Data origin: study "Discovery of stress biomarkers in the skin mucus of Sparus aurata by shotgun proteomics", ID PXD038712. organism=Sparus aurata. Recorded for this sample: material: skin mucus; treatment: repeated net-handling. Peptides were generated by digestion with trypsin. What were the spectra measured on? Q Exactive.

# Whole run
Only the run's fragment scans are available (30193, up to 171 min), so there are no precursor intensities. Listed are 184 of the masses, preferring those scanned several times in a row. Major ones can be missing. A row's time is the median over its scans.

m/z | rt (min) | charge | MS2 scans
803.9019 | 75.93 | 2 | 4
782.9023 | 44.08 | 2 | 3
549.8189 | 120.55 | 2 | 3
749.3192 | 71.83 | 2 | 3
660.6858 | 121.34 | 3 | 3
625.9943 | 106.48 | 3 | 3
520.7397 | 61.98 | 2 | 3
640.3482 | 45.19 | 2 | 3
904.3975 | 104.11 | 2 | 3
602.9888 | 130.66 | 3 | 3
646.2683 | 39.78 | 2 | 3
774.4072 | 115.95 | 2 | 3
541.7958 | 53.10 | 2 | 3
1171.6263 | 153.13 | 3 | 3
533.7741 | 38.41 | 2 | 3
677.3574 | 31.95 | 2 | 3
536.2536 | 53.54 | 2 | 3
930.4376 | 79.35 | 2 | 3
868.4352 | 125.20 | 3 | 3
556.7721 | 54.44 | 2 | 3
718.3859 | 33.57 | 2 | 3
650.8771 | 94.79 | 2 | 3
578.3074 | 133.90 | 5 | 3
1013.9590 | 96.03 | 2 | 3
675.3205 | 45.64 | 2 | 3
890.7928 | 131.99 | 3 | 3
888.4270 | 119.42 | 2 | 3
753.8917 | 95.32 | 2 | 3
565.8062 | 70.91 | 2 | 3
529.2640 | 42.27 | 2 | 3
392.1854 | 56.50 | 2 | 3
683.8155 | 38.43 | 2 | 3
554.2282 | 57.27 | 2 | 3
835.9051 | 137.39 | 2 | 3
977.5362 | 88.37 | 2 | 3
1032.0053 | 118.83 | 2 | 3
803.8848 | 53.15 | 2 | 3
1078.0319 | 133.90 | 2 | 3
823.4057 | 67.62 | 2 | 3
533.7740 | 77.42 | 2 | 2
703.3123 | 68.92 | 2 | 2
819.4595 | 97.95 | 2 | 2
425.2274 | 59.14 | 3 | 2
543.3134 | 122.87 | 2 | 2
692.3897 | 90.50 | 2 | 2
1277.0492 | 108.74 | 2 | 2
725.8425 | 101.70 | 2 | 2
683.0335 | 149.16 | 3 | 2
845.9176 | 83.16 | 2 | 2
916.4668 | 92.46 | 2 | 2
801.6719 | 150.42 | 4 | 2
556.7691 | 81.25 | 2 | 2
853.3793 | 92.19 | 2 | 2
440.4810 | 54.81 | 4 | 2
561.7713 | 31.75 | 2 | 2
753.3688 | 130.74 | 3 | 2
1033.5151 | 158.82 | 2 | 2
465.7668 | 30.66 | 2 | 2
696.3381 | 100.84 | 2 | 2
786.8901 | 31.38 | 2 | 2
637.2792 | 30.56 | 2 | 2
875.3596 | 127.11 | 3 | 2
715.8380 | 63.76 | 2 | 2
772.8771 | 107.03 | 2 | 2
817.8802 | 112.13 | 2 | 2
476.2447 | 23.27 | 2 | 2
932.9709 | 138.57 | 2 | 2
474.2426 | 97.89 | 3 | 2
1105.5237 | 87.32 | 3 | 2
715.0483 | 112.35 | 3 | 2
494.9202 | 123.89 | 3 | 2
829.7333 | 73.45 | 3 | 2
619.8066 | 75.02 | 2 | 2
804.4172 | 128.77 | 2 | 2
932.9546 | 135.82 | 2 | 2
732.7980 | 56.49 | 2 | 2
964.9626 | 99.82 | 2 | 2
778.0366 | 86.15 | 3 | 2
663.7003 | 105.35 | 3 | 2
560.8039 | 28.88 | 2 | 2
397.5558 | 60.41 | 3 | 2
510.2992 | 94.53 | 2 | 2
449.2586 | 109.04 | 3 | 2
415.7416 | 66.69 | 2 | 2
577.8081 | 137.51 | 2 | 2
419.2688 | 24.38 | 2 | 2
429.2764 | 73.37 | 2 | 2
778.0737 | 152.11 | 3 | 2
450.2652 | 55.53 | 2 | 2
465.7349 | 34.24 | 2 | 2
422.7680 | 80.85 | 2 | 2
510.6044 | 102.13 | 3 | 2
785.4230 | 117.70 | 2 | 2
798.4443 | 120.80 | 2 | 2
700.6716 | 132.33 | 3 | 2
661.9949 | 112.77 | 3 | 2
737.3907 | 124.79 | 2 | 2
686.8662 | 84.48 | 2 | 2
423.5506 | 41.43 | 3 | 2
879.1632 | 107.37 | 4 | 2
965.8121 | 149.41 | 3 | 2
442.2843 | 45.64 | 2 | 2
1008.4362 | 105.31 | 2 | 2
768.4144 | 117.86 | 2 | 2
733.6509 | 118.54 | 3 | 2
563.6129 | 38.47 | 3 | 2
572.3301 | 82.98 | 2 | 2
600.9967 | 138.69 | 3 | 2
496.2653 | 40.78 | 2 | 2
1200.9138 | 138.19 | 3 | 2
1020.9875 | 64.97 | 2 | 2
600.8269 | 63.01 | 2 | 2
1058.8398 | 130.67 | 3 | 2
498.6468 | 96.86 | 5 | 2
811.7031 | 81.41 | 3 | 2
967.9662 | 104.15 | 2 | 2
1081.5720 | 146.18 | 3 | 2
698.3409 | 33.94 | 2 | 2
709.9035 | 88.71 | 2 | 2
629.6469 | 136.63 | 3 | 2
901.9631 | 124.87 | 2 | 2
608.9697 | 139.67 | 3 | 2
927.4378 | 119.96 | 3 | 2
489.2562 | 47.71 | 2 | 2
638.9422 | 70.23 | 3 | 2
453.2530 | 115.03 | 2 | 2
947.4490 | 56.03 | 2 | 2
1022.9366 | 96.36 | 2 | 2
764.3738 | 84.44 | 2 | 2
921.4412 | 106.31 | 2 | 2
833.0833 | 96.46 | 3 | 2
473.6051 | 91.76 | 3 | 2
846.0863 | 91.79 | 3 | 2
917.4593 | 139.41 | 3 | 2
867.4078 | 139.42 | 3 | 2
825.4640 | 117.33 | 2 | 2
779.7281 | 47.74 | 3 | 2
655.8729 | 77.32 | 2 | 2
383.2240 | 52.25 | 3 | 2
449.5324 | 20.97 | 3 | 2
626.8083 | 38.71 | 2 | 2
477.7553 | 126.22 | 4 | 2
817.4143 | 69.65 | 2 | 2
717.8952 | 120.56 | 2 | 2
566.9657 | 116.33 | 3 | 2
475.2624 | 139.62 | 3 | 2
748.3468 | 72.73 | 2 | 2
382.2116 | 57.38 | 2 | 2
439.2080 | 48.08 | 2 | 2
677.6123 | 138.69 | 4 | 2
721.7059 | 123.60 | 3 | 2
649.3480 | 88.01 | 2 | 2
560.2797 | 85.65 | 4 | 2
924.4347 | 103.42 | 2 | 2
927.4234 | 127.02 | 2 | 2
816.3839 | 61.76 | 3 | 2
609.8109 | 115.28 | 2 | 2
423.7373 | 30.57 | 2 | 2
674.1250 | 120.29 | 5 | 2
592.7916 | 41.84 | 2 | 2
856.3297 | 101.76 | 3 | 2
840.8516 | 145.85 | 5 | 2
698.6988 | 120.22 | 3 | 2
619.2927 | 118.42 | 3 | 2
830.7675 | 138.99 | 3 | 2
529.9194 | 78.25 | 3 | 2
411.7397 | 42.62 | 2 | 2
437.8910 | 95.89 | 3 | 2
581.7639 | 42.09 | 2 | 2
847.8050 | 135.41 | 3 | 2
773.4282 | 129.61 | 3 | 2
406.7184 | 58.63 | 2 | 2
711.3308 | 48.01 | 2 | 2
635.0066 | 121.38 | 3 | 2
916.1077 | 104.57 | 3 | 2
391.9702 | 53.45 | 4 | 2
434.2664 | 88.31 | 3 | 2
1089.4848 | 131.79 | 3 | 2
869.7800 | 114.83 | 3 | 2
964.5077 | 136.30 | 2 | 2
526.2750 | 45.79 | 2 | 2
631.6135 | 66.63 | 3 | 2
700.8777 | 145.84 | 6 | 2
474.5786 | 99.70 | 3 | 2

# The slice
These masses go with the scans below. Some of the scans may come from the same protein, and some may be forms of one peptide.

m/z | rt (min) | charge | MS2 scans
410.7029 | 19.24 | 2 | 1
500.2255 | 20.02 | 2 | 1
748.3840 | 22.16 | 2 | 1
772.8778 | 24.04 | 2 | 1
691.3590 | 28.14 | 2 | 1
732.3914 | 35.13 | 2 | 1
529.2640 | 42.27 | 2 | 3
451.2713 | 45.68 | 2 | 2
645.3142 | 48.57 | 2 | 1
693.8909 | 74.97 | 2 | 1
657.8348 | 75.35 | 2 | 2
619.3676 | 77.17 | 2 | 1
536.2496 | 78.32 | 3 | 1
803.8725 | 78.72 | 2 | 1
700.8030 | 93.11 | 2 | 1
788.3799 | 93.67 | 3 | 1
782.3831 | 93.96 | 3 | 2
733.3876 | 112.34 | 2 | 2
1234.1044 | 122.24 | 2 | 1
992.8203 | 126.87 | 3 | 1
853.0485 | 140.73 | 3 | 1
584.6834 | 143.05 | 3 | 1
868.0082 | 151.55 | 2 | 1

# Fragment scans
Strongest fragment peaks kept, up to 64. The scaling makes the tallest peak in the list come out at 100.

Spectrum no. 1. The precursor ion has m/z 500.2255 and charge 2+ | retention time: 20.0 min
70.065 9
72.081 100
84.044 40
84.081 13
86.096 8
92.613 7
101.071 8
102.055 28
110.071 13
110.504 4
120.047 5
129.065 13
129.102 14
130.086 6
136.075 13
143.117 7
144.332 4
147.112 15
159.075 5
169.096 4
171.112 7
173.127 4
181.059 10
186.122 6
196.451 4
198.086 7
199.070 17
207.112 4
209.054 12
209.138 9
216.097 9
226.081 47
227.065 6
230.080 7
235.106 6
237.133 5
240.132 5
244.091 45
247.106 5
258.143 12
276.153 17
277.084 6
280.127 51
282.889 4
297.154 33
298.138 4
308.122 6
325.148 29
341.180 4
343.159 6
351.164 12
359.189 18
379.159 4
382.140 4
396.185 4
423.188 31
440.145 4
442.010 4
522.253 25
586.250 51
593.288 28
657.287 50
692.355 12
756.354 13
Ions assigned: V immonium (72.081) | y(4)+ (586.250) | y(5)+ (657.287) | b(2)-H2O+ (226.081) | b(2)+ (244.091) | E-H2O immonium (84.044) | y(3)+ (423.188) | b(3)-H2O+ (325.148) | y(5)-CH4SO+ (593.288) | a(1)+ (102.055) | y(4)-CH4SO+ (522.253) | y(3)-CH4SO+ (359.189) | y(2)+ (276.153) | y(1)+ (147.112) | y(1)-H2O+ (129.102) | Y immonium (136.075) | y(6)+ (756.354) | K-NH3 immonium (84.081) | y(2)-H2O+ (258.143) | y(6)-CH4SO+ (692.355) | a(2)+ (216.097) | internal VA (171.112) | internal VA-CO (143.117) | internal AY (235.106) | internal M(ox)E (277.084) | b(3)+ (343.159) | y(1)-NH3+ (130.086) | b(2)-NH3+ (227.065) | internal AYM(ox) (382.140) | internal YM(ox)E (440.145) | internal AY-CO (207.112) | b(4)-H2O+ (396.185)
Sequence: ENVAYM(ox)EK (0.99)
Source protein: Calcium binding protein 39, like 1 (cab39l1, A0A671X367)

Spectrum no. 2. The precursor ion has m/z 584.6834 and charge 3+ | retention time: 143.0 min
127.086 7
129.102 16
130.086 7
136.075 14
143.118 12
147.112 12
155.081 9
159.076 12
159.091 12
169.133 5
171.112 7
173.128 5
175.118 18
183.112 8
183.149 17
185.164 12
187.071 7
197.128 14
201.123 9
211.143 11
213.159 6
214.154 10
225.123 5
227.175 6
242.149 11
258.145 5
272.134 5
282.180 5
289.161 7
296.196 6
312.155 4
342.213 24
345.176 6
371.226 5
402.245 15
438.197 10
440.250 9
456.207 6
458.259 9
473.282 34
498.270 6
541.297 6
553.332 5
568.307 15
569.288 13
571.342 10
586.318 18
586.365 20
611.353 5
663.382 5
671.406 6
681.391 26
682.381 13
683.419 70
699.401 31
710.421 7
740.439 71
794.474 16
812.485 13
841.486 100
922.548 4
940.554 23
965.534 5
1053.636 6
Ions assigned: y(8)+ (841.486) | y(7)+ (740.439) | y(6)+ (683.419) | y(4)+ (473.282) | b(7)+ (699.401) | b(7)-H2O+ (681.391) | y(6)++ (342.213) | y(9)+ (940.554) | y(5)+ (586.365) | b(6)+ (586.318) | y(1)+ (175.118) | internal PL-CO (183.149) | b(8)-H2O+ (794.474) | y(3)+ (402.245) | b(6)-H2O+ (568.307) | b(8)+ (812.485) | b(7)-NH3+ (682.381) | b(6)-NH3+ (569.288) | internal GL-CO (143.118) | internal TG (159.076) | internal LV-CO (185.164) | internal PL (211.143) | b(2)+ (242.149) | a(2)+ (214.154) | internal LS (201.123) | internal GP (155.081) | internal LS-H2O (183.112) | internal GL (171.112) | internal GP-CO (127.086) | y(2)+ (289.161) | a(7)+ (671.406) | internal LV (213.159) | b(5)-NH3+ (456.207) | internal LL (227.175) | internal LSSG (345.176) | y(10)+ (1053.636) | y(2)-NH3+ (272.134) | internal PLA (282.180) | internal SGL (258.145) | b(2)-NH3+ (225.123) | internal LS-CO (173.128) | internal SGLL (371.226) | b(3)-NH3+ (312.155) | y(9)-H2O+ (922.548)
Sequence: QLSSGLLLVTGPLALNR (0.99)
Source protein: Large ribosomal subunit protein eL6 (RPL6, A0A671YLF6)

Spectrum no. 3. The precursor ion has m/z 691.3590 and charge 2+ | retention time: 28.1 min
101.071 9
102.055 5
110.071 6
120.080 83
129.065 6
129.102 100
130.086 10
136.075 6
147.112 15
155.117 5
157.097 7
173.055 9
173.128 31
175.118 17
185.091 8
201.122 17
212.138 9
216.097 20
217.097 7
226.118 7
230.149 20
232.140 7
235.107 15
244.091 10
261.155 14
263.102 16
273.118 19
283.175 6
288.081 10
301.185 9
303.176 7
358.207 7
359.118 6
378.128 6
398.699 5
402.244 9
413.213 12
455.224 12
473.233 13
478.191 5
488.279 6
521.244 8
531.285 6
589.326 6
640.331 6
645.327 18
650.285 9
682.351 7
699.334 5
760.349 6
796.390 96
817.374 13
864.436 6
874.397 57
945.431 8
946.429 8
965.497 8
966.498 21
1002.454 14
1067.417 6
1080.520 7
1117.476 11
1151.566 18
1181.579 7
Ions assigned: y(1)-H2O+ (129.102) | y(7)+ (796.390) | a(2)+ (173.128) | y(9)+ (966.498) | internal SQG (273.118) | b(2)+ (201.122) | y(1)+ (147.112) | b(5)+ (473.233) | y(3)+ (413.213) | b(5)-H2O+ (455.224) | y(1)-NH3+ (130.086) | Q immonium (101.071) | internal PSAQHE (650.285) | internal PSAQH (521.244) | y(11)+ (1181.579) | precursor-H2O++ (682.351) | H immonium (110.071) | y(6)+ (699.334) | E immonium (102.055) | y(7)++ (398.699)
Sequence: SLSQGIPSAQHEK (0.95)
Source protein: Very long-chain specific acyl-CoA dehydrogenase, mitochondrial (ACADVL, A0A671WET0)
Probably mixed in: TKADTFQTNINK/2 at m/z 690.86, with b(2)+ (230.149) | y(2)+ (261.155) | b(3)+ (301.185) | y(4)+ (488.279) | y(5)+ (589.326) | y(8)+ (965.497) | y(9)+ (1080.520) | y(10)+ (1151.566)

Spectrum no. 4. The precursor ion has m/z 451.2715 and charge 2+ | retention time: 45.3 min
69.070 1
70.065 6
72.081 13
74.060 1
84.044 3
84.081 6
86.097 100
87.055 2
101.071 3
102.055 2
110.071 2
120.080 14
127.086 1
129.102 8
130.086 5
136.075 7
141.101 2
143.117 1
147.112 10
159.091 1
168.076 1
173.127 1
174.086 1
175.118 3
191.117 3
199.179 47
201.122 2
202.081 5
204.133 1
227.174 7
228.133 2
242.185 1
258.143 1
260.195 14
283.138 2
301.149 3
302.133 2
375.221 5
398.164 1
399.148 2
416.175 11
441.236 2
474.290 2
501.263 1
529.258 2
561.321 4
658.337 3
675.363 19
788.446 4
Ions assigned: L/I immonium (86.097) | a(2)+ (199.179) | y(6)+ (675.363) | y(2)+ (260.195) | V immonium (72.081) | internal NSVD (416.175) | y(1)+ (147.112) | y(1)-H2O+ (129.102) | b(2)+ (227.174) | K-NH3 immonium (84.081) | y(3)+ (375.221) | internal NS (202.081) | y(1)-NH3+ (130.086) | y(5)+ (561.321) | y(7)+ (788.446) | y(6)-NH3+ (658.337) | internal NSV (301.149) | internal SVD (302.133) | N immonium (87.055) | y(4)+ (474.290) | internal IN (228.133) | internal NSV-H2O (283.138) | internal NS-CO (174.086) | y(2)-H2O+ (242.185)
Sequence: LINSVDIK (0.99)
Source protein: WD repeat domain 1 (WDR1, A0A671UFW9)

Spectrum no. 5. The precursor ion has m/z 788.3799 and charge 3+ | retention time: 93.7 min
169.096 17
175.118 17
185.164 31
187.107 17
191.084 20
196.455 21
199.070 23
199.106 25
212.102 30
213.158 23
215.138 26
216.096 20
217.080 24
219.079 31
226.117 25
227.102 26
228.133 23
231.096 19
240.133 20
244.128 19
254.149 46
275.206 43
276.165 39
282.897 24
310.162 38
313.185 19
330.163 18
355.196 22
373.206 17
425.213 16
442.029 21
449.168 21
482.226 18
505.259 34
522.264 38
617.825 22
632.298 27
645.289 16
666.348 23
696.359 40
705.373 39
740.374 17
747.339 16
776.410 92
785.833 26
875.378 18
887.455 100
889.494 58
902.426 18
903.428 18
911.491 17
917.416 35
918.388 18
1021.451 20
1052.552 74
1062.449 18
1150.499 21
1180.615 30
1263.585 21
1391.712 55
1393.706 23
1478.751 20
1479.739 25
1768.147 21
Ions assigned: y(7)+ (776.410) | y(9)+ (1052.552) | y(8)+ (889.494) | y(13)+ (1391.712) | b(3)-H2O+ (254.149) | y(2)+ (275.206) | y(13)++ (696.359) | y(6)+ (705.373) | y(4)+ (505.259) | y(11)+ (1180.615) | b(4)-H2O+ (355.196) | internal TEM(ox)A (449.168) | y(14)+ (1478.751) | y(4)-H2O++ (244.128) | b(4)+ (373.206) | y(3)-NH3++ (187.107)
Sequence: GTITEM(ox)AYSPNGAYLATVDDKK via the M+2 peak (0.90)
Source protein: WD repeat domain 1 (WDR1, A0A671UFW9)

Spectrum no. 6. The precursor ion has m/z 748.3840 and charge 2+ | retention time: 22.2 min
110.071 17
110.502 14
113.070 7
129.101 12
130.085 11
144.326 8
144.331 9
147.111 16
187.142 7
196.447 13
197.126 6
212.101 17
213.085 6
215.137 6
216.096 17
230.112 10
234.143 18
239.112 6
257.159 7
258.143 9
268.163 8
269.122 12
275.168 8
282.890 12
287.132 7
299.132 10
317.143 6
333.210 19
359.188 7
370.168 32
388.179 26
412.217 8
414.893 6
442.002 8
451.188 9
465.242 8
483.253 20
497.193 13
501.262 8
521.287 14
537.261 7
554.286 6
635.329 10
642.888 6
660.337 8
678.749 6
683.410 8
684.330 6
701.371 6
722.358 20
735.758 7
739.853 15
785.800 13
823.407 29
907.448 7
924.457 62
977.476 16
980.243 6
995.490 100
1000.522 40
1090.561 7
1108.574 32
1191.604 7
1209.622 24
Ions assigned: y(10)+ (995.490) | y(9)+ (924.457) | b(4)-H2O+ (370.168) | y(11)+ (1108.574) | y(8)+ (823.407) | b(4)+ (388.179) | y(12)+ (1209.622) | b(5)-H2O+ (483.253) | y(7)+ (722.358) | y(3)+ (333.210) | y(2)+ (234.143) | internal QT-H2O (212.101) | internal SQ (216.096) | y(1)+ (147.111) | y(10)-H2O+ (977.476) | y(5)+ (521.287) | y(1)-H2O+ (129.101) | b(3)-H2O+ (269.122) | y(1)-NH3+ (130.085) | y(6)+ (635.329) | internal SQT-H2O (299.132) | internal QT (230.112) | y(13)-H2O++ (660.337) | b(5)+ (501.262) | b(3)+ (287.132) | y(11)-H2O+ (1090.561) | internal TL-CO (187.142) | y(12)-H2O+ (1191.604) | internal SQT (317.143) | internal TL-H2O (197.126) | internal TL (215.137) | b(6)-H2O+ (554.286)
Sequence: ASQTLATTSNSTVSK (0.99)
Source protein: Ubiquitin associated protein 2b (LOC115581831, A0A671VN86)

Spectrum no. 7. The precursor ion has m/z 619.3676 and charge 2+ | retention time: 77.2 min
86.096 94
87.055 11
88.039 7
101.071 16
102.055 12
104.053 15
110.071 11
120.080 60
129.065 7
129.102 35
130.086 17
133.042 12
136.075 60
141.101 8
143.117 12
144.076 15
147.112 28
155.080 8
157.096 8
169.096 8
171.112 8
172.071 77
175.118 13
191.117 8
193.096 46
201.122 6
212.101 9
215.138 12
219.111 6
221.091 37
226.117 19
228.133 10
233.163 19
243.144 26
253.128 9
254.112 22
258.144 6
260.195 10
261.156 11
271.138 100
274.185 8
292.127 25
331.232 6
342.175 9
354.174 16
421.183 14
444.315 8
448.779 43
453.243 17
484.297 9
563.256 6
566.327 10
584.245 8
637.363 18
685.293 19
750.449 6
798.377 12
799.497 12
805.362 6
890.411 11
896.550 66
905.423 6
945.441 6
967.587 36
Ions assigned: b(3)+ (271.138) | L/I immonium (86.096) | b(2)+ (172.071) | y(9)+ (896.550) | y(9)++ (448.779) | y(10)+ (967.587) | y(1)-H2O+ (129.102) | y(1)+ (147.112) | a(3)+ (243.144) | b(3)-NH3+ (254.112) | internal APG (226.117) | y(1)-NH3+ (130.086) | internal PGAQV (453.243) | Q immonium (101.071) | internal PGAQ (354.174) | a(2)+ (144.076) | y(8)+ (799.497) | internal VA-CO (143.117) | a(1)+ (87.055) | internal QV (228.133) | internal PGAQVL (566.327) | y(2)+ (260.195) | y(10)++ (484.297) | b(3)-H2O+ (253.128) | b(4)+ (342.175) | internal PG (155.080) | internal GV (157.096) | internal AP (169.096) | internal AP-CO (141.101) | internal VA (171.112) | y(4)+ (444.315) | internal GA (129.065) | y(3)+ (331.232)
Sequence: NGVAPGAQVLALK (0.99)
Source protein: Tripeptidyl-peptidase 2 (TPP2, A0A671TKE1)
Probably mixed in: GYAFITYC(cam)NK/2 at m/z 618.79, with b(2)+ (221.091) | y(2)+ (261.156) | b(3)+ (292.127) | y(3)+ (421.183) | y(4)+ (584.245) | y(5)+ (685.293) | y(6)+ (798.377) | y(7)+ (945.441)

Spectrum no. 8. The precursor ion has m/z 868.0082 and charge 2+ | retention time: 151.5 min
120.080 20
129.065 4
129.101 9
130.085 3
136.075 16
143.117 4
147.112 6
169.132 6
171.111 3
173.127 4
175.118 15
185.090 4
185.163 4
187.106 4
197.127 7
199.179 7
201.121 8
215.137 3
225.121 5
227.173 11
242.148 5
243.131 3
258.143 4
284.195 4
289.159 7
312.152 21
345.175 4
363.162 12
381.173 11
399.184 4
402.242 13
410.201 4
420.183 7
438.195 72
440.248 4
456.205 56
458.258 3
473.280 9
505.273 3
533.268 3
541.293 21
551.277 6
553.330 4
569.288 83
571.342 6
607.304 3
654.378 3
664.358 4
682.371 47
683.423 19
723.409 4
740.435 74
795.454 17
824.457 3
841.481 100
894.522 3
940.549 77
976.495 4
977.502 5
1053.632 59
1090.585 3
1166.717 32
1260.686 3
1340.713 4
Compared with scan 2, the neutral mass is about 17.03 Da lighter. The peaks in common include scan 2's y(1)+, y(2)+, y(3)+, y(4)+, y(7)+, y(8)+, y(9)+ and y(10)+. Moved by the same mass: that scan's b(2)+ to 225.121, b(6)+ to 569.288, b(7)+ to 682.371, b(8)+ to 795.454.
Ions assigned: y(8)+ (841.481) | b(6)+ (569.288) | y(9)+ (940.549) | y(7)+ (740.435) | b(5)-H2O+ (438.195) | y(10)+ (1053.632) | b(5)+ (456.205) | b(7)+ (682.371) | y(11)+ (1166.717) | b(3)+ (312.152) | a(6)+ (541.293) | b(8)+ (795.454) | y(1)+ (175.118) | y(3)+ (402.242) | b(4)-H2O+ (381.173) | internal LL (227.173) | y(4)+ (473.280) | internal LS (201.121) | internal LL-CO (199.179) | y(2)+ (289.159) | a(2)+ (197.127) | b(6)-H2O+ (551.277) | b(2)+ (225.121) | b(7)-H2O+ (664.358) | b(4)+ (399.184) | y(7)-NH3+ (723.409) | internal GL-CO (143.117) | internal LS-CO (173.127) | internal GLL (284.195) | internal SGL (258.143) | internal LSSG (345.175) | internal GL (171.111) | a(7)+ (654.378) | b(9)+ (894.522) | y(8)-NH3+ (824.457)
Sequence: (pyro)-QLSSGLLLVTGPLALNR (0.99)
Source protein: Large ribosomal subunit protein eL6 (RPL6, A0A671YLF6)

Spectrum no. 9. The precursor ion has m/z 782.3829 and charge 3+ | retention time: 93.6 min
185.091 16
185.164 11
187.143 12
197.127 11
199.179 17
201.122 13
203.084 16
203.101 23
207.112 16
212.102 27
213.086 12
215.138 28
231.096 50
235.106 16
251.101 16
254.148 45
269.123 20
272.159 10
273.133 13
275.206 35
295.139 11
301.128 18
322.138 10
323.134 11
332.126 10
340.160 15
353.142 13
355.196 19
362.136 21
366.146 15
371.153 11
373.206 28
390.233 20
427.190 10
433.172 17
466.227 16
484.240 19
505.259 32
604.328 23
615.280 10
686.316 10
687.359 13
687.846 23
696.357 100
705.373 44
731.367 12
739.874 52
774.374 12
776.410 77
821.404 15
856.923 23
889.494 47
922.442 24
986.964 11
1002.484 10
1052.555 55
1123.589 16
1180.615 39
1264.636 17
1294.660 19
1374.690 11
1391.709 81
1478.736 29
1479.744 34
Ions assigned: y(13)++ (696.357) | y(13)+ (1391.709) | y(7)+ (776.410) | y(9)+ (1052.555) | y(14)++ (739.874) | internal TE (231.096) | y(8)+ (889.494) | b(3)-H2O+ (254.148) | y(6)+ (705.373) | y(11)+ (1180.615) | y(2)+ (275.206) | y(14)+ 13C (1479.744) | y(4)+ (505.259) | y(14)+ (1478.736) | b(4)+ (373.206) | internal TI (215.138) | internal PN (212.102) | y(17)++ (922.442) | internal TE-CO (203.101) | y(5)+ (604.328) | y(13)-NH3++ (687.846) | y(16)++ (856.923) | internal TEM (362.136) | y(3)+ (390.233) | internal PNG (269.123) | b(4)-H2O+ (355.196) | b(5)-H2O+ (484.240) | y(12)+ (1294.660) | internal TEMA (433.172) | internal YS (251.101) | internal MA (203.084) | y(10)+ (1123.589) | internal AY-CO (207.112) | internal SP (185.091) | internal AY (235.106) | internal PNGA (340.160) | internal MAY (366.146) | y(15)++ (821.404) | y(6)-H2O+ (687.359) | internal TV (201.122) | y(14)-NH3++ (731.367) | internal TE-H2O (213.086) | internal TI-CO (187.143) | internal TI-H2O (197.127) | y(18)++ (986.964) | y(13)-NH3+ (1374.690) | b(3)+ (272.159) | b(7)-H2O+ (686.316) | internal AYS (322.138) | internal EMA (332.126) | b(6)-H2O+ (615.280)
Sequence: GTITEMAYSPNGAYLATVDDKK (0.99)
Source protein: WD repeat domain 1 (WDR1, A0A671UFW9)

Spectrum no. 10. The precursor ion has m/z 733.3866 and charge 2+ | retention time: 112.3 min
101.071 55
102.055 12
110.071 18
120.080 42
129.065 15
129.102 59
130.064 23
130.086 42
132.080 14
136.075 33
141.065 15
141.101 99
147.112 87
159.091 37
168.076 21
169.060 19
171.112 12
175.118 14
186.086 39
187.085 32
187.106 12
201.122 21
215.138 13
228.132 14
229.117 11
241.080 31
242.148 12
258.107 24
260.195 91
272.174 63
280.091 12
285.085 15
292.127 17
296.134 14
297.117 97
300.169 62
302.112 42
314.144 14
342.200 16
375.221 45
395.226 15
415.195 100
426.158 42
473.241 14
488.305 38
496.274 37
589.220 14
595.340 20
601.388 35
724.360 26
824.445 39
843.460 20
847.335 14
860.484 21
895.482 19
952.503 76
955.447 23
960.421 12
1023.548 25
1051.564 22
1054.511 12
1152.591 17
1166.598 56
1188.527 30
Ions assigned: b(3)+ (415.195) | y(1)+ (147.112) | y(10)+ (952.503) | a(2)+ (272.174) | b(2)+ (300.169) | y(1)-H2O+ (129.102) | y(12)+ (1166.598) | F immonium (120.080) | y(1)-NH3+ (130.086) | internal GAG (186.086) | y(8)+ (824.445) | W immonium (159.091) | y(4)+ (496.274) | y(11)+ (1051.564) | y(5)+ (595.340) | y(9)+ (895.482) | y(3)+ (395.226) | internal VGA (228.132)
Sequence: LWDVGAGTAVTTFK (0.99)
Source protein: WD repeat domain 1 (WDR1, A0A671UFW9)

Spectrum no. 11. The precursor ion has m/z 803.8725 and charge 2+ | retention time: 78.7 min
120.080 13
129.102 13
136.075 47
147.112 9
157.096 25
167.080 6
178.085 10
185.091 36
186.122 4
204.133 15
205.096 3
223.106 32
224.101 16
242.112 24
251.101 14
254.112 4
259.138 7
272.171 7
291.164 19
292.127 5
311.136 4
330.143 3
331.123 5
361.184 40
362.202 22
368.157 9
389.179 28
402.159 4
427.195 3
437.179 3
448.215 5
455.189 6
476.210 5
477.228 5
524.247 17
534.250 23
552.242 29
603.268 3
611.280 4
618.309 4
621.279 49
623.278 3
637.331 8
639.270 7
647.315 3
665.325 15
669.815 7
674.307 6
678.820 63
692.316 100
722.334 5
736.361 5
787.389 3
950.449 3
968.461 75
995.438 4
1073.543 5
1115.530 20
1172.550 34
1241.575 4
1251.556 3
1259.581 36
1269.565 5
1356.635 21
Ions assigned: y(8)+ (692.316) | y(10)+ (968.461) | y(14)++ (678.820) | y(7)+ (621.279) | Y immonium (136.075) | internal SP (185.091) | y(13)+ (1259.581) | y(12)+ (1172.550) | a(2)+ (223.106) | internal PSGFY (552.242) | internal PSGF (389.179) | internal SP-CO (157.096) | internal PSG (242.112) | y(6)+ (534.250) | y(4)+ (362.202) | y(14)+ (1356.635) | y(11)+ (1115.530) | y(3)+ (291.164) | internal PSG-H2O (224.101) | y(2)+ (204.133) | internal PSGFYI (665.325) | b(2)+ (251.101) | y(1)-H2O+ (129.102) | F immonium (120.080) | y(1)+ (147.112) | internal GFY (368.157) | b(6)+ (639.270) | y(14)-H2O++ (669.815) | internal SGFY (455.189) | internal SP-H2O (167.080) | y(8)-H2O+ (674.307) | internal SGF (292.127) | y(5)+ (477.228) | y(15)++ (722.334) | internal ASGD (331.123) | y(2)-H2O+ (186.122) | internal FY (311.136) | y(13)-H2O+ (1241.575) | a(6)+ (611.280) | y(7)-H2O+ (603.268) | b(3)-H2O+ (330.143) | y(9)-H2O+ (787.389) | internal GF (205.096) | y(10)-H2O+ (950.449)
Sequence: YSPSGFYIASGDASGK (0.99)
Source protein: WD repeat domain 1 (WDR1, A0A671UFW9)

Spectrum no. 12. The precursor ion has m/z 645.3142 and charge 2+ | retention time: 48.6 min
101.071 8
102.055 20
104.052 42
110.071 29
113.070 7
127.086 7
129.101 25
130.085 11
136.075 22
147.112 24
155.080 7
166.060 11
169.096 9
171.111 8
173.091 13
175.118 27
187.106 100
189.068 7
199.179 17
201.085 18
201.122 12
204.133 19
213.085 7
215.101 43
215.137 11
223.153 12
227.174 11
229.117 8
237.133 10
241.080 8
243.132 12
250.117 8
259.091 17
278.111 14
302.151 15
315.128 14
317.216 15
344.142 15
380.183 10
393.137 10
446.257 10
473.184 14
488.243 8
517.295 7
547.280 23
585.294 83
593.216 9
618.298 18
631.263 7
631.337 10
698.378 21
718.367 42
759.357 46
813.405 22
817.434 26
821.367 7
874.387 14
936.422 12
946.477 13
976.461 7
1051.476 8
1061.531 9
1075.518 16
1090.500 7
Ions assigned: a(2)+ (187.106) | b(2)+ (215.101) | y(7)+ (718.367) | y(8)+ (817.434) | y(1)-H2O+ (129.101) | y(1)+ (147.112) | E immonium (102.055) | y(2)+ (204.133) | y(10)+ (1075.518) | b(3)+ (344.142) | y(3)+ (317.216) | internal NAE (315.128) | b(4)+ (473.184) | y(9)+ (946.477) | y(1)-NH3+ (130.085) | y(4)+ (446.257) | y(6)+ (631.337) | y(5)+ (517.295)
Sequence: DVEEVSNAELGK (0.99)
Source protein: FYVE, RhoGEF and PH domain containing 4a (fgd4a, A0A671U4V2)

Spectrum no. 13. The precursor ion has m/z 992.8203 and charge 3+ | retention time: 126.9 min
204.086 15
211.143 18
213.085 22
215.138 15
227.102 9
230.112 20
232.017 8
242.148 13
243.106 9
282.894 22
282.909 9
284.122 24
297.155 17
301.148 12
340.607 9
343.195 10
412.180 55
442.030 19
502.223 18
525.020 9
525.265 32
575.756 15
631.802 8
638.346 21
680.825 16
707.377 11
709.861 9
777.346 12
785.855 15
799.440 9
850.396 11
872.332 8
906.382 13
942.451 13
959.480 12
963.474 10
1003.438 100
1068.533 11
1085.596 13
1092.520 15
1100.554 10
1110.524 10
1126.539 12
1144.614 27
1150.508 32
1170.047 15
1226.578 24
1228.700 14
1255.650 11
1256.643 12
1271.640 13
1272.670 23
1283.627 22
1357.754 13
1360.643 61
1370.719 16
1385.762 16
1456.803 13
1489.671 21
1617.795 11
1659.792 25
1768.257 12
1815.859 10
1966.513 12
Ions assigned: y(9)+ (1003.438) | y(12)+ (1360.643) | b(4)+ (412.180) | y(10)+ (1150.508) | b(5)+ (525.265) | y(15)+ (1659.792) | y(23)++ (1226.578) | b(3)+ (284.122) | b(2)+ (213.085) | b(6)+ (638.346) | y(13)+ (1489.671) | y(9)++ (502.223) | internal PI (211.143) | internal PAQ (297.155) | y(12)++ (680.825) | y(10)++ (575.756) | y(22)++ (1170.047) | internal QI (242.148) | y(8)+ (906.382) | y(21)++ (1126.539) | y(7)+ (777.346) | b(7)-H2O+ (707.377) | b(21)++ (1100.554) | y(17)+ (1815.859) | internal EP (227.102)
Sequence: DPAQILSPSDHGVGIEPIFPENTGNSER (0.99)
Source protein: Tripeptidyl-peptidase 2 (TPP2, A0A671TKE1)
Probably mixed in: TQLQQLQGLNTELQELK/2 at m/z 992.54, with b(2)+ (230.112) | b(3)+ (343.195) | y(10)+ (1144.614) | y(11)+ (1272.670) | y(12)+ (1385.762)

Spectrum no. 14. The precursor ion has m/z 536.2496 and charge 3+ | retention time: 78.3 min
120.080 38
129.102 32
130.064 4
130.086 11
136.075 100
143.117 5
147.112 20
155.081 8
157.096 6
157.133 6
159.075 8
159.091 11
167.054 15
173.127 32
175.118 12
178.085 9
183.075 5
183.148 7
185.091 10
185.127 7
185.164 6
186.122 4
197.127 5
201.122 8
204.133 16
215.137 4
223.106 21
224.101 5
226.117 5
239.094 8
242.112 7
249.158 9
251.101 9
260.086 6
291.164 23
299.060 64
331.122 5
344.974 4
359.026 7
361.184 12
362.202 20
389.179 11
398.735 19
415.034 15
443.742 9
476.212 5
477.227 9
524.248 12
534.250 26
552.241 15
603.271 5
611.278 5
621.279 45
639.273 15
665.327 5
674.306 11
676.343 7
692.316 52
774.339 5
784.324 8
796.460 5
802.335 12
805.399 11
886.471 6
Same neutral mass as scan 11, in a different charge state and at about the same time. The peaks in common include that scan's y(1)+, y(2)+, y(3)+, y(4)+, y(5)+, y(6)+, y(7)+ and y(8)+.
Ions assigned: Y immonium (136.075) | y(8)+ (692.316) | y(7)+ (621.279) | F immonium (120.080) | y(1)-H2O+ (129.102) | y(6)+ (534.250) | y(3)+ (291.164) | a(2)+ (223.106) | y(1)+ (147.112) | y(4)+ (362.202) | y(2)+ (204.133) | internal PSGFY (552.241) | b(6)+ (639.273) | b(7)+ (802.335) | y(9)+ (805.399) | internal PSGF (389.179) | y(1)-NH3+ (130.086) | y(8)-H2O+ (674.306) | internal SP (185.091) | b(2)+ (251.101) | y(5)+ (477.227) | b(7)-H2O+ (784.324) | internal AS (159.075) | internal PSG (242.112) | internal IA (185.127) | internal IA-CO (157.133) | internal SGD (260.086) | internal SP-CO (157.096) | internal PSG-H2O (224.101) | internal ASGD (331.122) | a(6)+ (611.278) | y(7)-H2O+ (603.271) | a(7)+ (774.339) | internal PSGFYI (665.327) | y(2)-H2O+ (186.122)
Sequence: YSPSGFYIASGDASGK (0.99)
Source protein: WD repeat domain 1 (WDR1, A0A671UFW9)

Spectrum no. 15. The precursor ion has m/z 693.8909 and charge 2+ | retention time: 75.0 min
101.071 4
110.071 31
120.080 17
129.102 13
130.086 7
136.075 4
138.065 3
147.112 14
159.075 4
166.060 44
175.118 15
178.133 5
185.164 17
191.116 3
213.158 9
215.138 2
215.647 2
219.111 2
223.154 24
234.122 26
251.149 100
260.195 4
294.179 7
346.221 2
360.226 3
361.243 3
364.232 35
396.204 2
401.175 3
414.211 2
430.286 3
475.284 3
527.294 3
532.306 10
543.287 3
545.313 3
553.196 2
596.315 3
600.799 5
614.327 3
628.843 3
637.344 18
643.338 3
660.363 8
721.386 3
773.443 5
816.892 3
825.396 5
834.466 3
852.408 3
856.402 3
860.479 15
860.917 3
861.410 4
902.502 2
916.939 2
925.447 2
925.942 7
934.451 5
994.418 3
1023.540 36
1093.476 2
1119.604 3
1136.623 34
Ions assigned: b(2)+ (251.149) | y(9)+ (1023.540) | b(3)+ (364.232) | y(10)+ (1136.623) | H immonium (110.071) | a(2)+ (223.154) | y(11)++ (637.344) | y(8)+ (860.479) | y(1)+ (147.112) | y(1)-H2O+ (129.102) | y(5)+ (532.306) | y(6)+ (660.363) | y(1)-NH3+ (130.086) | y(7)+ (773.443) | Y immonium (136.075) | y(2)+ (260.195) | Q immonium (101.071) | y(6)-NH3+ (643.338) | y(3)+ (361.243) | y(10)-NH3+ (1119.604) | b(5)+ (614.327) | b(4)+ (527.294) | y(4)+ (475.284) | b(5)-H2O+ (596.315) | internal QGNT (401.175) | b(3)-H2O+ (346.221) | internal TL (215.138) | internal HLY (414.211)
Sequence: IHLYSIQGNTLK (0.99)
Source protein: WD repeat domain 1 (WDR1, A0A671UFW9)

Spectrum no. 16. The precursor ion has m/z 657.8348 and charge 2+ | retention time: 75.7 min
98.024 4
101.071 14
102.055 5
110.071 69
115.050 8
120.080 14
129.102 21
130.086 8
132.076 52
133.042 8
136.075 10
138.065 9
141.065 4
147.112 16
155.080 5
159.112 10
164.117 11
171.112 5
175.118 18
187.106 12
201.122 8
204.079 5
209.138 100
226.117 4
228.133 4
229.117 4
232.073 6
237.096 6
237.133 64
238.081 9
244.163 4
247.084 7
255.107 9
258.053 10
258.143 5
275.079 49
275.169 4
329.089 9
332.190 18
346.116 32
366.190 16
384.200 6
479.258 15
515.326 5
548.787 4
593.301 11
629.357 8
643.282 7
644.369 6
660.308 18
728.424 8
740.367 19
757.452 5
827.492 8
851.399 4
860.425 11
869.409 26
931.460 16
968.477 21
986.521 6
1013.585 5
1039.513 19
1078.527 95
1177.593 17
Ions assigned: a(2)+ (209.138) | y(9)+ (1078.527) | H immonium (110.071) | b(2)+ (237.133) | y(1)+ (175.118) | y(5)+ (660.308) | y(10)+ (1177.593) | y(8)+ (931.460) | b(3)-H2O+ (366.190) | F immonium (120.080) | Q immonium (101.071) | y(7)+ (860.425) | internal SL (201.122) | y(5)-NH3+ (643.282) | b(3)+ (384.200) | E immonium (102.055) | internal PQ (226.117)
Sequence: HVFASLPQMER (0.99)
Source protein: WD repeat domain 1 (WDR1, A0A671UFW9)
Probably mixed in: NC(cam)AVEFNFGQK/2 at m/z 657.30, with y(1)+ (147.112) | b(2)+ (275.079) | y(2)+ (275.169) | y(3)+ (332.190) | b(3)+ (346.116) | y(4)+ (479.258) | y(5)+ (593.301) | y(6)+ (740.367) | y(7)+ (869.409) | y(8)+ (968.477) | y(9)+ (1039.513)

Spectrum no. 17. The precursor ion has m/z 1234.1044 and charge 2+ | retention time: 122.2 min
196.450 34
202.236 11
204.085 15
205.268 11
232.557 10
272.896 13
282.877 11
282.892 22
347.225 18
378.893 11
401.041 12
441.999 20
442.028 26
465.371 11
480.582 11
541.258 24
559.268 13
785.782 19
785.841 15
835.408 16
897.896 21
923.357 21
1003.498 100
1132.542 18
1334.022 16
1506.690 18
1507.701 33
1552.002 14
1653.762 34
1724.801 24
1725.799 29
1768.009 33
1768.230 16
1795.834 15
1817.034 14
Ions assigned: y(11)+ (1003.498) | y(16)+ (1653.762) | y(17)+ 13C (1725.799) | y(17)+ (1724.801) | b(6)-H2O+ (541.258) | y(3)+ (347.225) | y(12)+ (1132.542) | y(15)+ (1506.690) | y(9)+ (835.408) | y(18)+ (1795.834) | b(6)+ (559.268)
Sequence: LASGETLAAFC(cam)LTEPASGSDAASIK (0.90)
Source protein: Very long-chain specific acyl-CoA dehydrogenase, mitochondrial (ACADVL, A0A671WET0)

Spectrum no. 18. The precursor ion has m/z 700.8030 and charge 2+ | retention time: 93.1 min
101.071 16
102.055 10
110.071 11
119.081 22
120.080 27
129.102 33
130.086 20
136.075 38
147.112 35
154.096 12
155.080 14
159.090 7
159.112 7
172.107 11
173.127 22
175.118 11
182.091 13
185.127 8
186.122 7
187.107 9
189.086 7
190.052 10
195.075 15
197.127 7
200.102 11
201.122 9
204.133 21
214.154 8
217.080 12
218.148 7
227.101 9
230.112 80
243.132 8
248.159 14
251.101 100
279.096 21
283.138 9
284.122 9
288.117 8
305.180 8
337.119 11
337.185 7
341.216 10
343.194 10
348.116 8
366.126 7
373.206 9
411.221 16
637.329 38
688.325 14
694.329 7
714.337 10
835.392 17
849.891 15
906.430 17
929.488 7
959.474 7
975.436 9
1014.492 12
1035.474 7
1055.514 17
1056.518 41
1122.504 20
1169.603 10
Ions assigned: a(2)+ (251.101) | Y immonium (136.075) | y(1)+ (147.112) | y(1)-H2O+ (129.102) | F immonium (120.080) | b(2)+ (279.096) | y(1)-NH3+ (130.086) | y(9)+ (1122.504) | y(7)+ (906.430) | y(6)+ (835.392) | y(3)+ (411.221) | y(5)+ (688.325) | y(2)+ (248.159) | E immonium (102.055) | internal SEA (288.117) | b(3)-H2O+ (348.116) | y(8)+ (1035.474) | b(3)+ (366.126)
Sequence: DYSEAFNYYTK (0.99)
Source protein: DnaJ homolog subfamily C member 7 (LOC115571291, A0A671Y4G8)

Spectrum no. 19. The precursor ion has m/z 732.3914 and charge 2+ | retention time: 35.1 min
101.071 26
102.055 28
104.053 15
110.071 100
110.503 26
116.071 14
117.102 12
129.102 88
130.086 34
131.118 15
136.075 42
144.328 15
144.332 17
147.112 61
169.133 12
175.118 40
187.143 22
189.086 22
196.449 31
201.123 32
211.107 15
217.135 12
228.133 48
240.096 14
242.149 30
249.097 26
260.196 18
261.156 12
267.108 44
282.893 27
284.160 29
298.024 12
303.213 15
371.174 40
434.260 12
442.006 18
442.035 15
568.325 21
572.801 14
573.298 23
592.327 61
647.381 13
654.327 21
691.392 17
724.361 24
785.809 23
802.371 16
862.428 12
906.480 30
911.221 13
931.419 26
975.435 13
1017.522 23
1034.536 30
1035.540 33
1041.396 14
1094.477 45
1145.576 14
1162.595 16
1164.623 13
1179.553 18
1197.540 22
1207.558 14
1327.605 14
Ions assigned: y(1)-H2O+ (129.102) | y(6)+ (592.327) | y(1)+ (147.112) | y(1)-NH3+ (130.086) | y(10)+ 13C (1035.540) | y(10)+ (1034.536) | y(9)+ (906.480) | b(3)-H2O+ (284.160) | Q immonium (101.071) | y(10)-NH3+ (1017.522) | y(11)-NH3++ (573.298) | b(2)+ (189.086) | b(6)-H2O+ (654.327) | y(2)+ (260.196) | y(7)+ (691.392) | y(11)+ (1162.595) | y(11)-H2O++ (572.801) | y(11)-NH3+ (1145.576) | y(4)+ (434.260)
Sequence: STIQQNTVGTSSLK (0.99)
Source protein: Zinc finger protein 451 (znf451, A0A671WWL6)

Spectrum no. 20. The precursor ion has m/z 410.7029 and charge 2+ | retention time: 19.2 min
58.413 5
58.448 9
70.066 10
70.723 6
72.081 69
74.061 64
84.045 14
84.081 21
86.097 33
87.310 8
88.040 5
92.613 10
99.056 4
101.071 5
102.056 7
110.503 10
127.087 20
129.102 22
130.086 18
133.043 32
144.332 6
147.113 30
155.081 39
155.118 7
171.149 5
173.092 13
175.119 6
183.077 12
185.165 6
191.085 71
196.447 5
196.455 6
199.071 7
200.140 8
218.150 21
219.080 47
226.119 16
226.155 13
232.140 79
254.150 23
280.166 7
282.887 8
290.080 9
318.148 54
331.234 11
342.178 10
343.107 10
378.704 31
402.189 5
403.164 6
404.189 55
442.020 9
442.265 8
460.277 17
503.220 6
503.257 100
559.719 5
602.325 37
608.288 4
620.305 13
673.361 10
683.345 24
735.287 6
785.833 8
Ions assigned: y(5)+ (503.257) | y(2)+ (232.140) | a(2)+ (191.085) | V immonium (72.081) | y(4)+ (404.189) | b(3)+ (318.148) | b(2)+ (219.080) | b(2)-CH4SO+ (155.081) | y(6)+ (602.325) | precursor-CH4SO++ (378.704) | b(3)-CH4SO+ (254.150) | y(7)+ (673.361) | y(1)+ (175.119) | D immonium (88.040) | precursor-NH3++ (402.189)
Sequence: M(ox)AVVGDGR (0.99)
Source protein: WD repeat domain 1 (WDR1, A0A671UFW9)

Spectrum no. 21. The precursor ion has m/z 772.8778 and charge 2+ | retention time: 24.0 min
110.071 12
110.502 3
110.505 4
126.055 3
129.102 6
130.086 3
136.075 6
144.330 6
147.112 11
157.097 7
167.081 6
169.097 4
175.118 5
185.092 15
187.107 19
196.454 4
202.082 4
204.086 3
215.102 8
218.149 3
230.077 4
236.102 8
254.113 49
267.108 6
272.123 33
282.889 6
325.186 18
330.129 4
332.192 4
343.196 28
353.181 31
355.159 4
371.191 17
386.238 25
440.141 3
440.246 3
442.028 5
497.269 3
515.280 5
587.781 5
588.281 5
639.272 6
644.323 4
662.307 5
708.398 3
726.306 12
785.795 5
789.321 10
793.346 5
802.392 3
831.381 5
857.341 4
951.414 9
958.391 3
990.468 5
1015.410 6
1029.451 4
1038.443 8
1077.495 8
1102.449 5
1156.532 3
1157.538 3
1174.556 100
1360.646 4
Ions assigned: y(12)+ (1174.556) | b(3)-H2O+ (254.113) | b(3)+ (272.123) | b(4)-H2O+ (353.181) | a(4)+ (343.196) | y(4)+ (386.238) | internal SV (187.107) | b(4)+ (371.191) | b(2)+ (185.092) | y(1)+ (147.112) | y(11)+ (1077.495) | a(2)+ (157.097) | y(1)-H2O+ (129.102) | b(2)-H2O+ (167.081) | y(5)+ (515.280) | y(10)+ (990.468) | y(12)++ 13C (588.281) | y(12)++ (587.781) | y(14)+ (1360.646) | internal AEE (330.129) | y(6)+ (644.323) | internal PA (169.097) | y(8)+ (802.392) | y(5)-H2O+ (497.269) | y(2)+ (218.149) | y(12)-NH3+ (1157.538) | y(1)-NH3+ (130.086)
Sequence: PSSVPSSTSAEEPAAK (0.99)
Source protein: PAK1 interacting protein 1 (PAK1IP1, A0A671VCY0)

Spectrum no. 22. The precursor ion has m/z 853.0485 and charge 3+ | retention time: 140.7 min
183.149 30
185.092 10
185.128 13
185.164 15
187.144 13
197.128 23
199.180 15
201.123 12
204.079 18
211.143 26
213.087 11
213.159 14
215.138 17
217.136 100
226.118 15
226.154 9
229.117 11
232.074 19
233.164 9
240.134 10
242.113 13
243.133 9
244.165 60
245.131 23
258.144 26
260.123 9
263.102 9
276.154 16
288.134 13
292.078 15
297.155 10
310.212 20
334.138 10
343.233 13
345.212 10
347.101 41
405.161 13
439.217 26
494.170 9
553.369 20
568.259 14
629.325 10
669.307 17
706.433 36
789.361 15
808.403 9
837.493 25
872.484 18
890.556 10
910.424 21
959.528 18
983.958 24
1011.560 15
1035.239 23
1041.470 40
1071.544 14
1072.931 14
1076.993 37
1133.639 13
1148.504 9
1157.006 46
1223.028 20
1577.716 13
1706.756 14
Ions assigned: a(2)+ (217.136) | y(18)++ (1157.006) | internal C(cam)AD (347.101) | y(16)++ (1041.470) | y(17)++ (1076.993) | y(2)-H2O+ (258.144) | y(3)+ (439.217) | y(15)++ (983.958) | b(2)+ (245.131) | y(14)++ (910.424) | y(5)+ (669.307) | y(2)+ (276.154) | y(12)++ (789.361) | y(4)+ (568.259) | y(8)+ (1071.544) | y(13)+ (1706.756) | y(12)+ (1577.716) | b(3)+ (405.161) | internal ADF (334.138) | internal C(cam)ADF (494.170)
Sequence: IMC(cam)ADFLENNYDRVFTEYEK (0.99)
Source protein: Calcium binding protein 39, like 1 (cab39l1, A0A671X367)

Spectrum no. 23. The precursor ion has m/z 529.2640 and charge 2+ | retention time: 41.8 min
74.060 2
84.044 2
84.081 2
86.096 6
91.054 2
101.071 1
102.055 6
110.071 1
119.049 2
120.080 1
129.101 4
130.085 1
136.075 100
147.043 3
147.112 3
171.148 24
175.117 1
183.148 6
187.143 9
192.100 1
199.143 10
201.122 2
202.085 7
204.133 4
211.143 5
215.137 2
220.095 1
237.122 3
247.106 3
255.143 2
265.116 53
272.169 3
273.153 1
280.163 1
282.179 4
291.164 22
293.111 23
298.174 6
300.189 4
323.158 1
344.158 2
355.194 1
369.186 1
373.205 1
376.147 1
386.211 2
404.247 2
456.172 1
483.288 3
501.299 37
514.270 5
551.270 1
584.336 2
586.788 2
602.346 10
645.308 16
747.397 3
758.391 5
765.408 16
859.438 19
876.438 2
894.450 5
Ions assigned: Y immonium (136.075) | a(2)+ (265.116) | y(5)+ (501.299) | b(2)+ (293.111) | y(3)+ (291.164) | y(7)+ (765.408) | y(6)+ (602.346) | L/I immonium (86.096) | internal PI-CO (183.148) | E immonium (102.055) | internal PIS (298.174) | y(8)+ (894.450) | internal PI (211.143) | y(1)-H2O+ (129.101) | y(2)+ (204.133) | y(1)+ (147.112) | y(5)-H2O+ (483.288) | y(7)-H2O+ (747.397) | K-NH3 immonium (84.081) | E-H2O immonium (84.044) | T immonium (74.060) | y(8)-H2O+ (876.438) | y(4)+ (404.247) | internal IS (201.122) | y(6)-H2O+ (584.336) | internal PISG (355.194) | y(3)-H2O+ (273.153) | internal PIS-H2O (280.163) | y(1)-NH3+ (130.085) | b(3)+ (456.172)
Sequence: YEYTPISGK (0.99)
Source protein: WD repeat domain 1 (WDR1, A0A671UFW9)
Probably mixed in: VVTIMQNPR/2 at m/z 529.30, with y(1)+ (175.117) | b(2)+ (199.143) | y(2)+ (272.169) | b(3)+ (300.189) | y(3)+ (386.211) | y(4)+ (514.270) | y(5)+ (645.308) | y(6)+ (758.391) | y(7)+ (859.438)

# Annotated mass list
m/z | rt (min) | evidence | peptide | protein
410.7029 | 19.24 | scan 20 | M(ox)AVVGDGR | WDR1
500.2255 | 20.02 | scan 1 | ENVAYM(ox)EK | cab39l1
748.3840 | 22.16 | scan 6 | ASQTLATTSNSTVSK | Ubiquitin associated protein 2b (A0A671VN86)
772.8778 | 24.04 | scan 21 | PSSVPSSTSAEEPAAK | PAK1IP1
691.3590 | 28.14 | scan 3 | SLSQGIPSAQHEK | ACADVL
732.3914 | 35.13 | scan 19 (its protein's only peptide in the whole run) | STIQQNTVGTSSLK | znf451 (rests on one peptide)
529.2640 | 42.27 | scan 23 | YEYTPISGK | WDR1
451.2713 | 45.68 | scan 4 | LINSVDIK | WDR1
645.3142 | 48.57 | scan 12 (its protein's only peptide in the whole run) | DVEEVSNAELGK | fgd4a (rests on one peptide)
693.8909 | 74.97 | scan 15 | IHLYSIQGNTLK | WDR1
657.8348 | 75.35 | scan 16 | HVFASLPQMER | WDR1
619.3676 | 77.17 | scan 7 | NGVAPGAQVLALK | TPP2
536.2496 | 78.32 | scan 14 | YSPSGFYIASGDASGK | WDR1
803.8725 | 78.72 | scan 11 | YSPSGFYIASGDASGK | WDR1
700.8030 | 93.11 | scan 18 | DYSEAFNYYTK | DnaJ homolog subfamily C member 7 (A0A671Y4G8)
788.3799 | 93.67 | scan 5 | GTITEM(ox)AYSPNGAYLATVDDKK via the M+2 peak | WDR1
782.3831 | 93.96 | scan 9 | GTITEMAYSPNGAYLATVDDKK | WDR1
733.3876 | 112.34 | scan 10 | LWDVGAGTAVTTFK | WDR1
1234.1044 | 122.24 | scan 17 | LASGETLAAFC(cam)LTEPASGSDAASIK | ACADVL
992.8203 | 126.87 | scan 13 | DPAQILSPSDHGVGIEPIFPENTGNSER | TPP2
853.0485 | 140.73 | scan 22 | IMC(cam)ADFLENNYDRVFTEYEK | cab39l1
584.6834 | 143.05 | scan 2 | QLSSGLLLVTGPLALNR | RPL6
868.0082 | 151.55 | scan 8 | (pyro)-QLSSGLLLVTGPLALNR | RPL6

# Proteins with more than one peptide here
- Scans 1 and 22: 2 peptides of Calcium binding protein 39, like 1 (cab39l1, A0A671X367). These scans cover residues 20-27 and 197-216 of its 342 residues.
- Scans 3 and 17: 2 peptides of Very long-chain specific acyl-CoA dehydrogenase, mitochondrial (ACADVL, A0A671WET0). These scans cover residues 209-233 and 593-605 of its 659 residues.
- Scans 4, 5, 9, 10, 11, 14, 15, 16, 20 and 23: 8 peptides of WD repeat domain 1 (WDR1, A0A671UFW9). These scans cover residues 6-16, 65-80, 95-103, 116-123, 147-154, 259-272, 469-480 and 490-511 of its 602 residues.
- Scans 7 and 13: 2 peptides of Tripeptidyl-peptidase 2 (TPP2, A0A671TKE1). These scans cover residues 283-295 and 538-565 of its 1335 residues.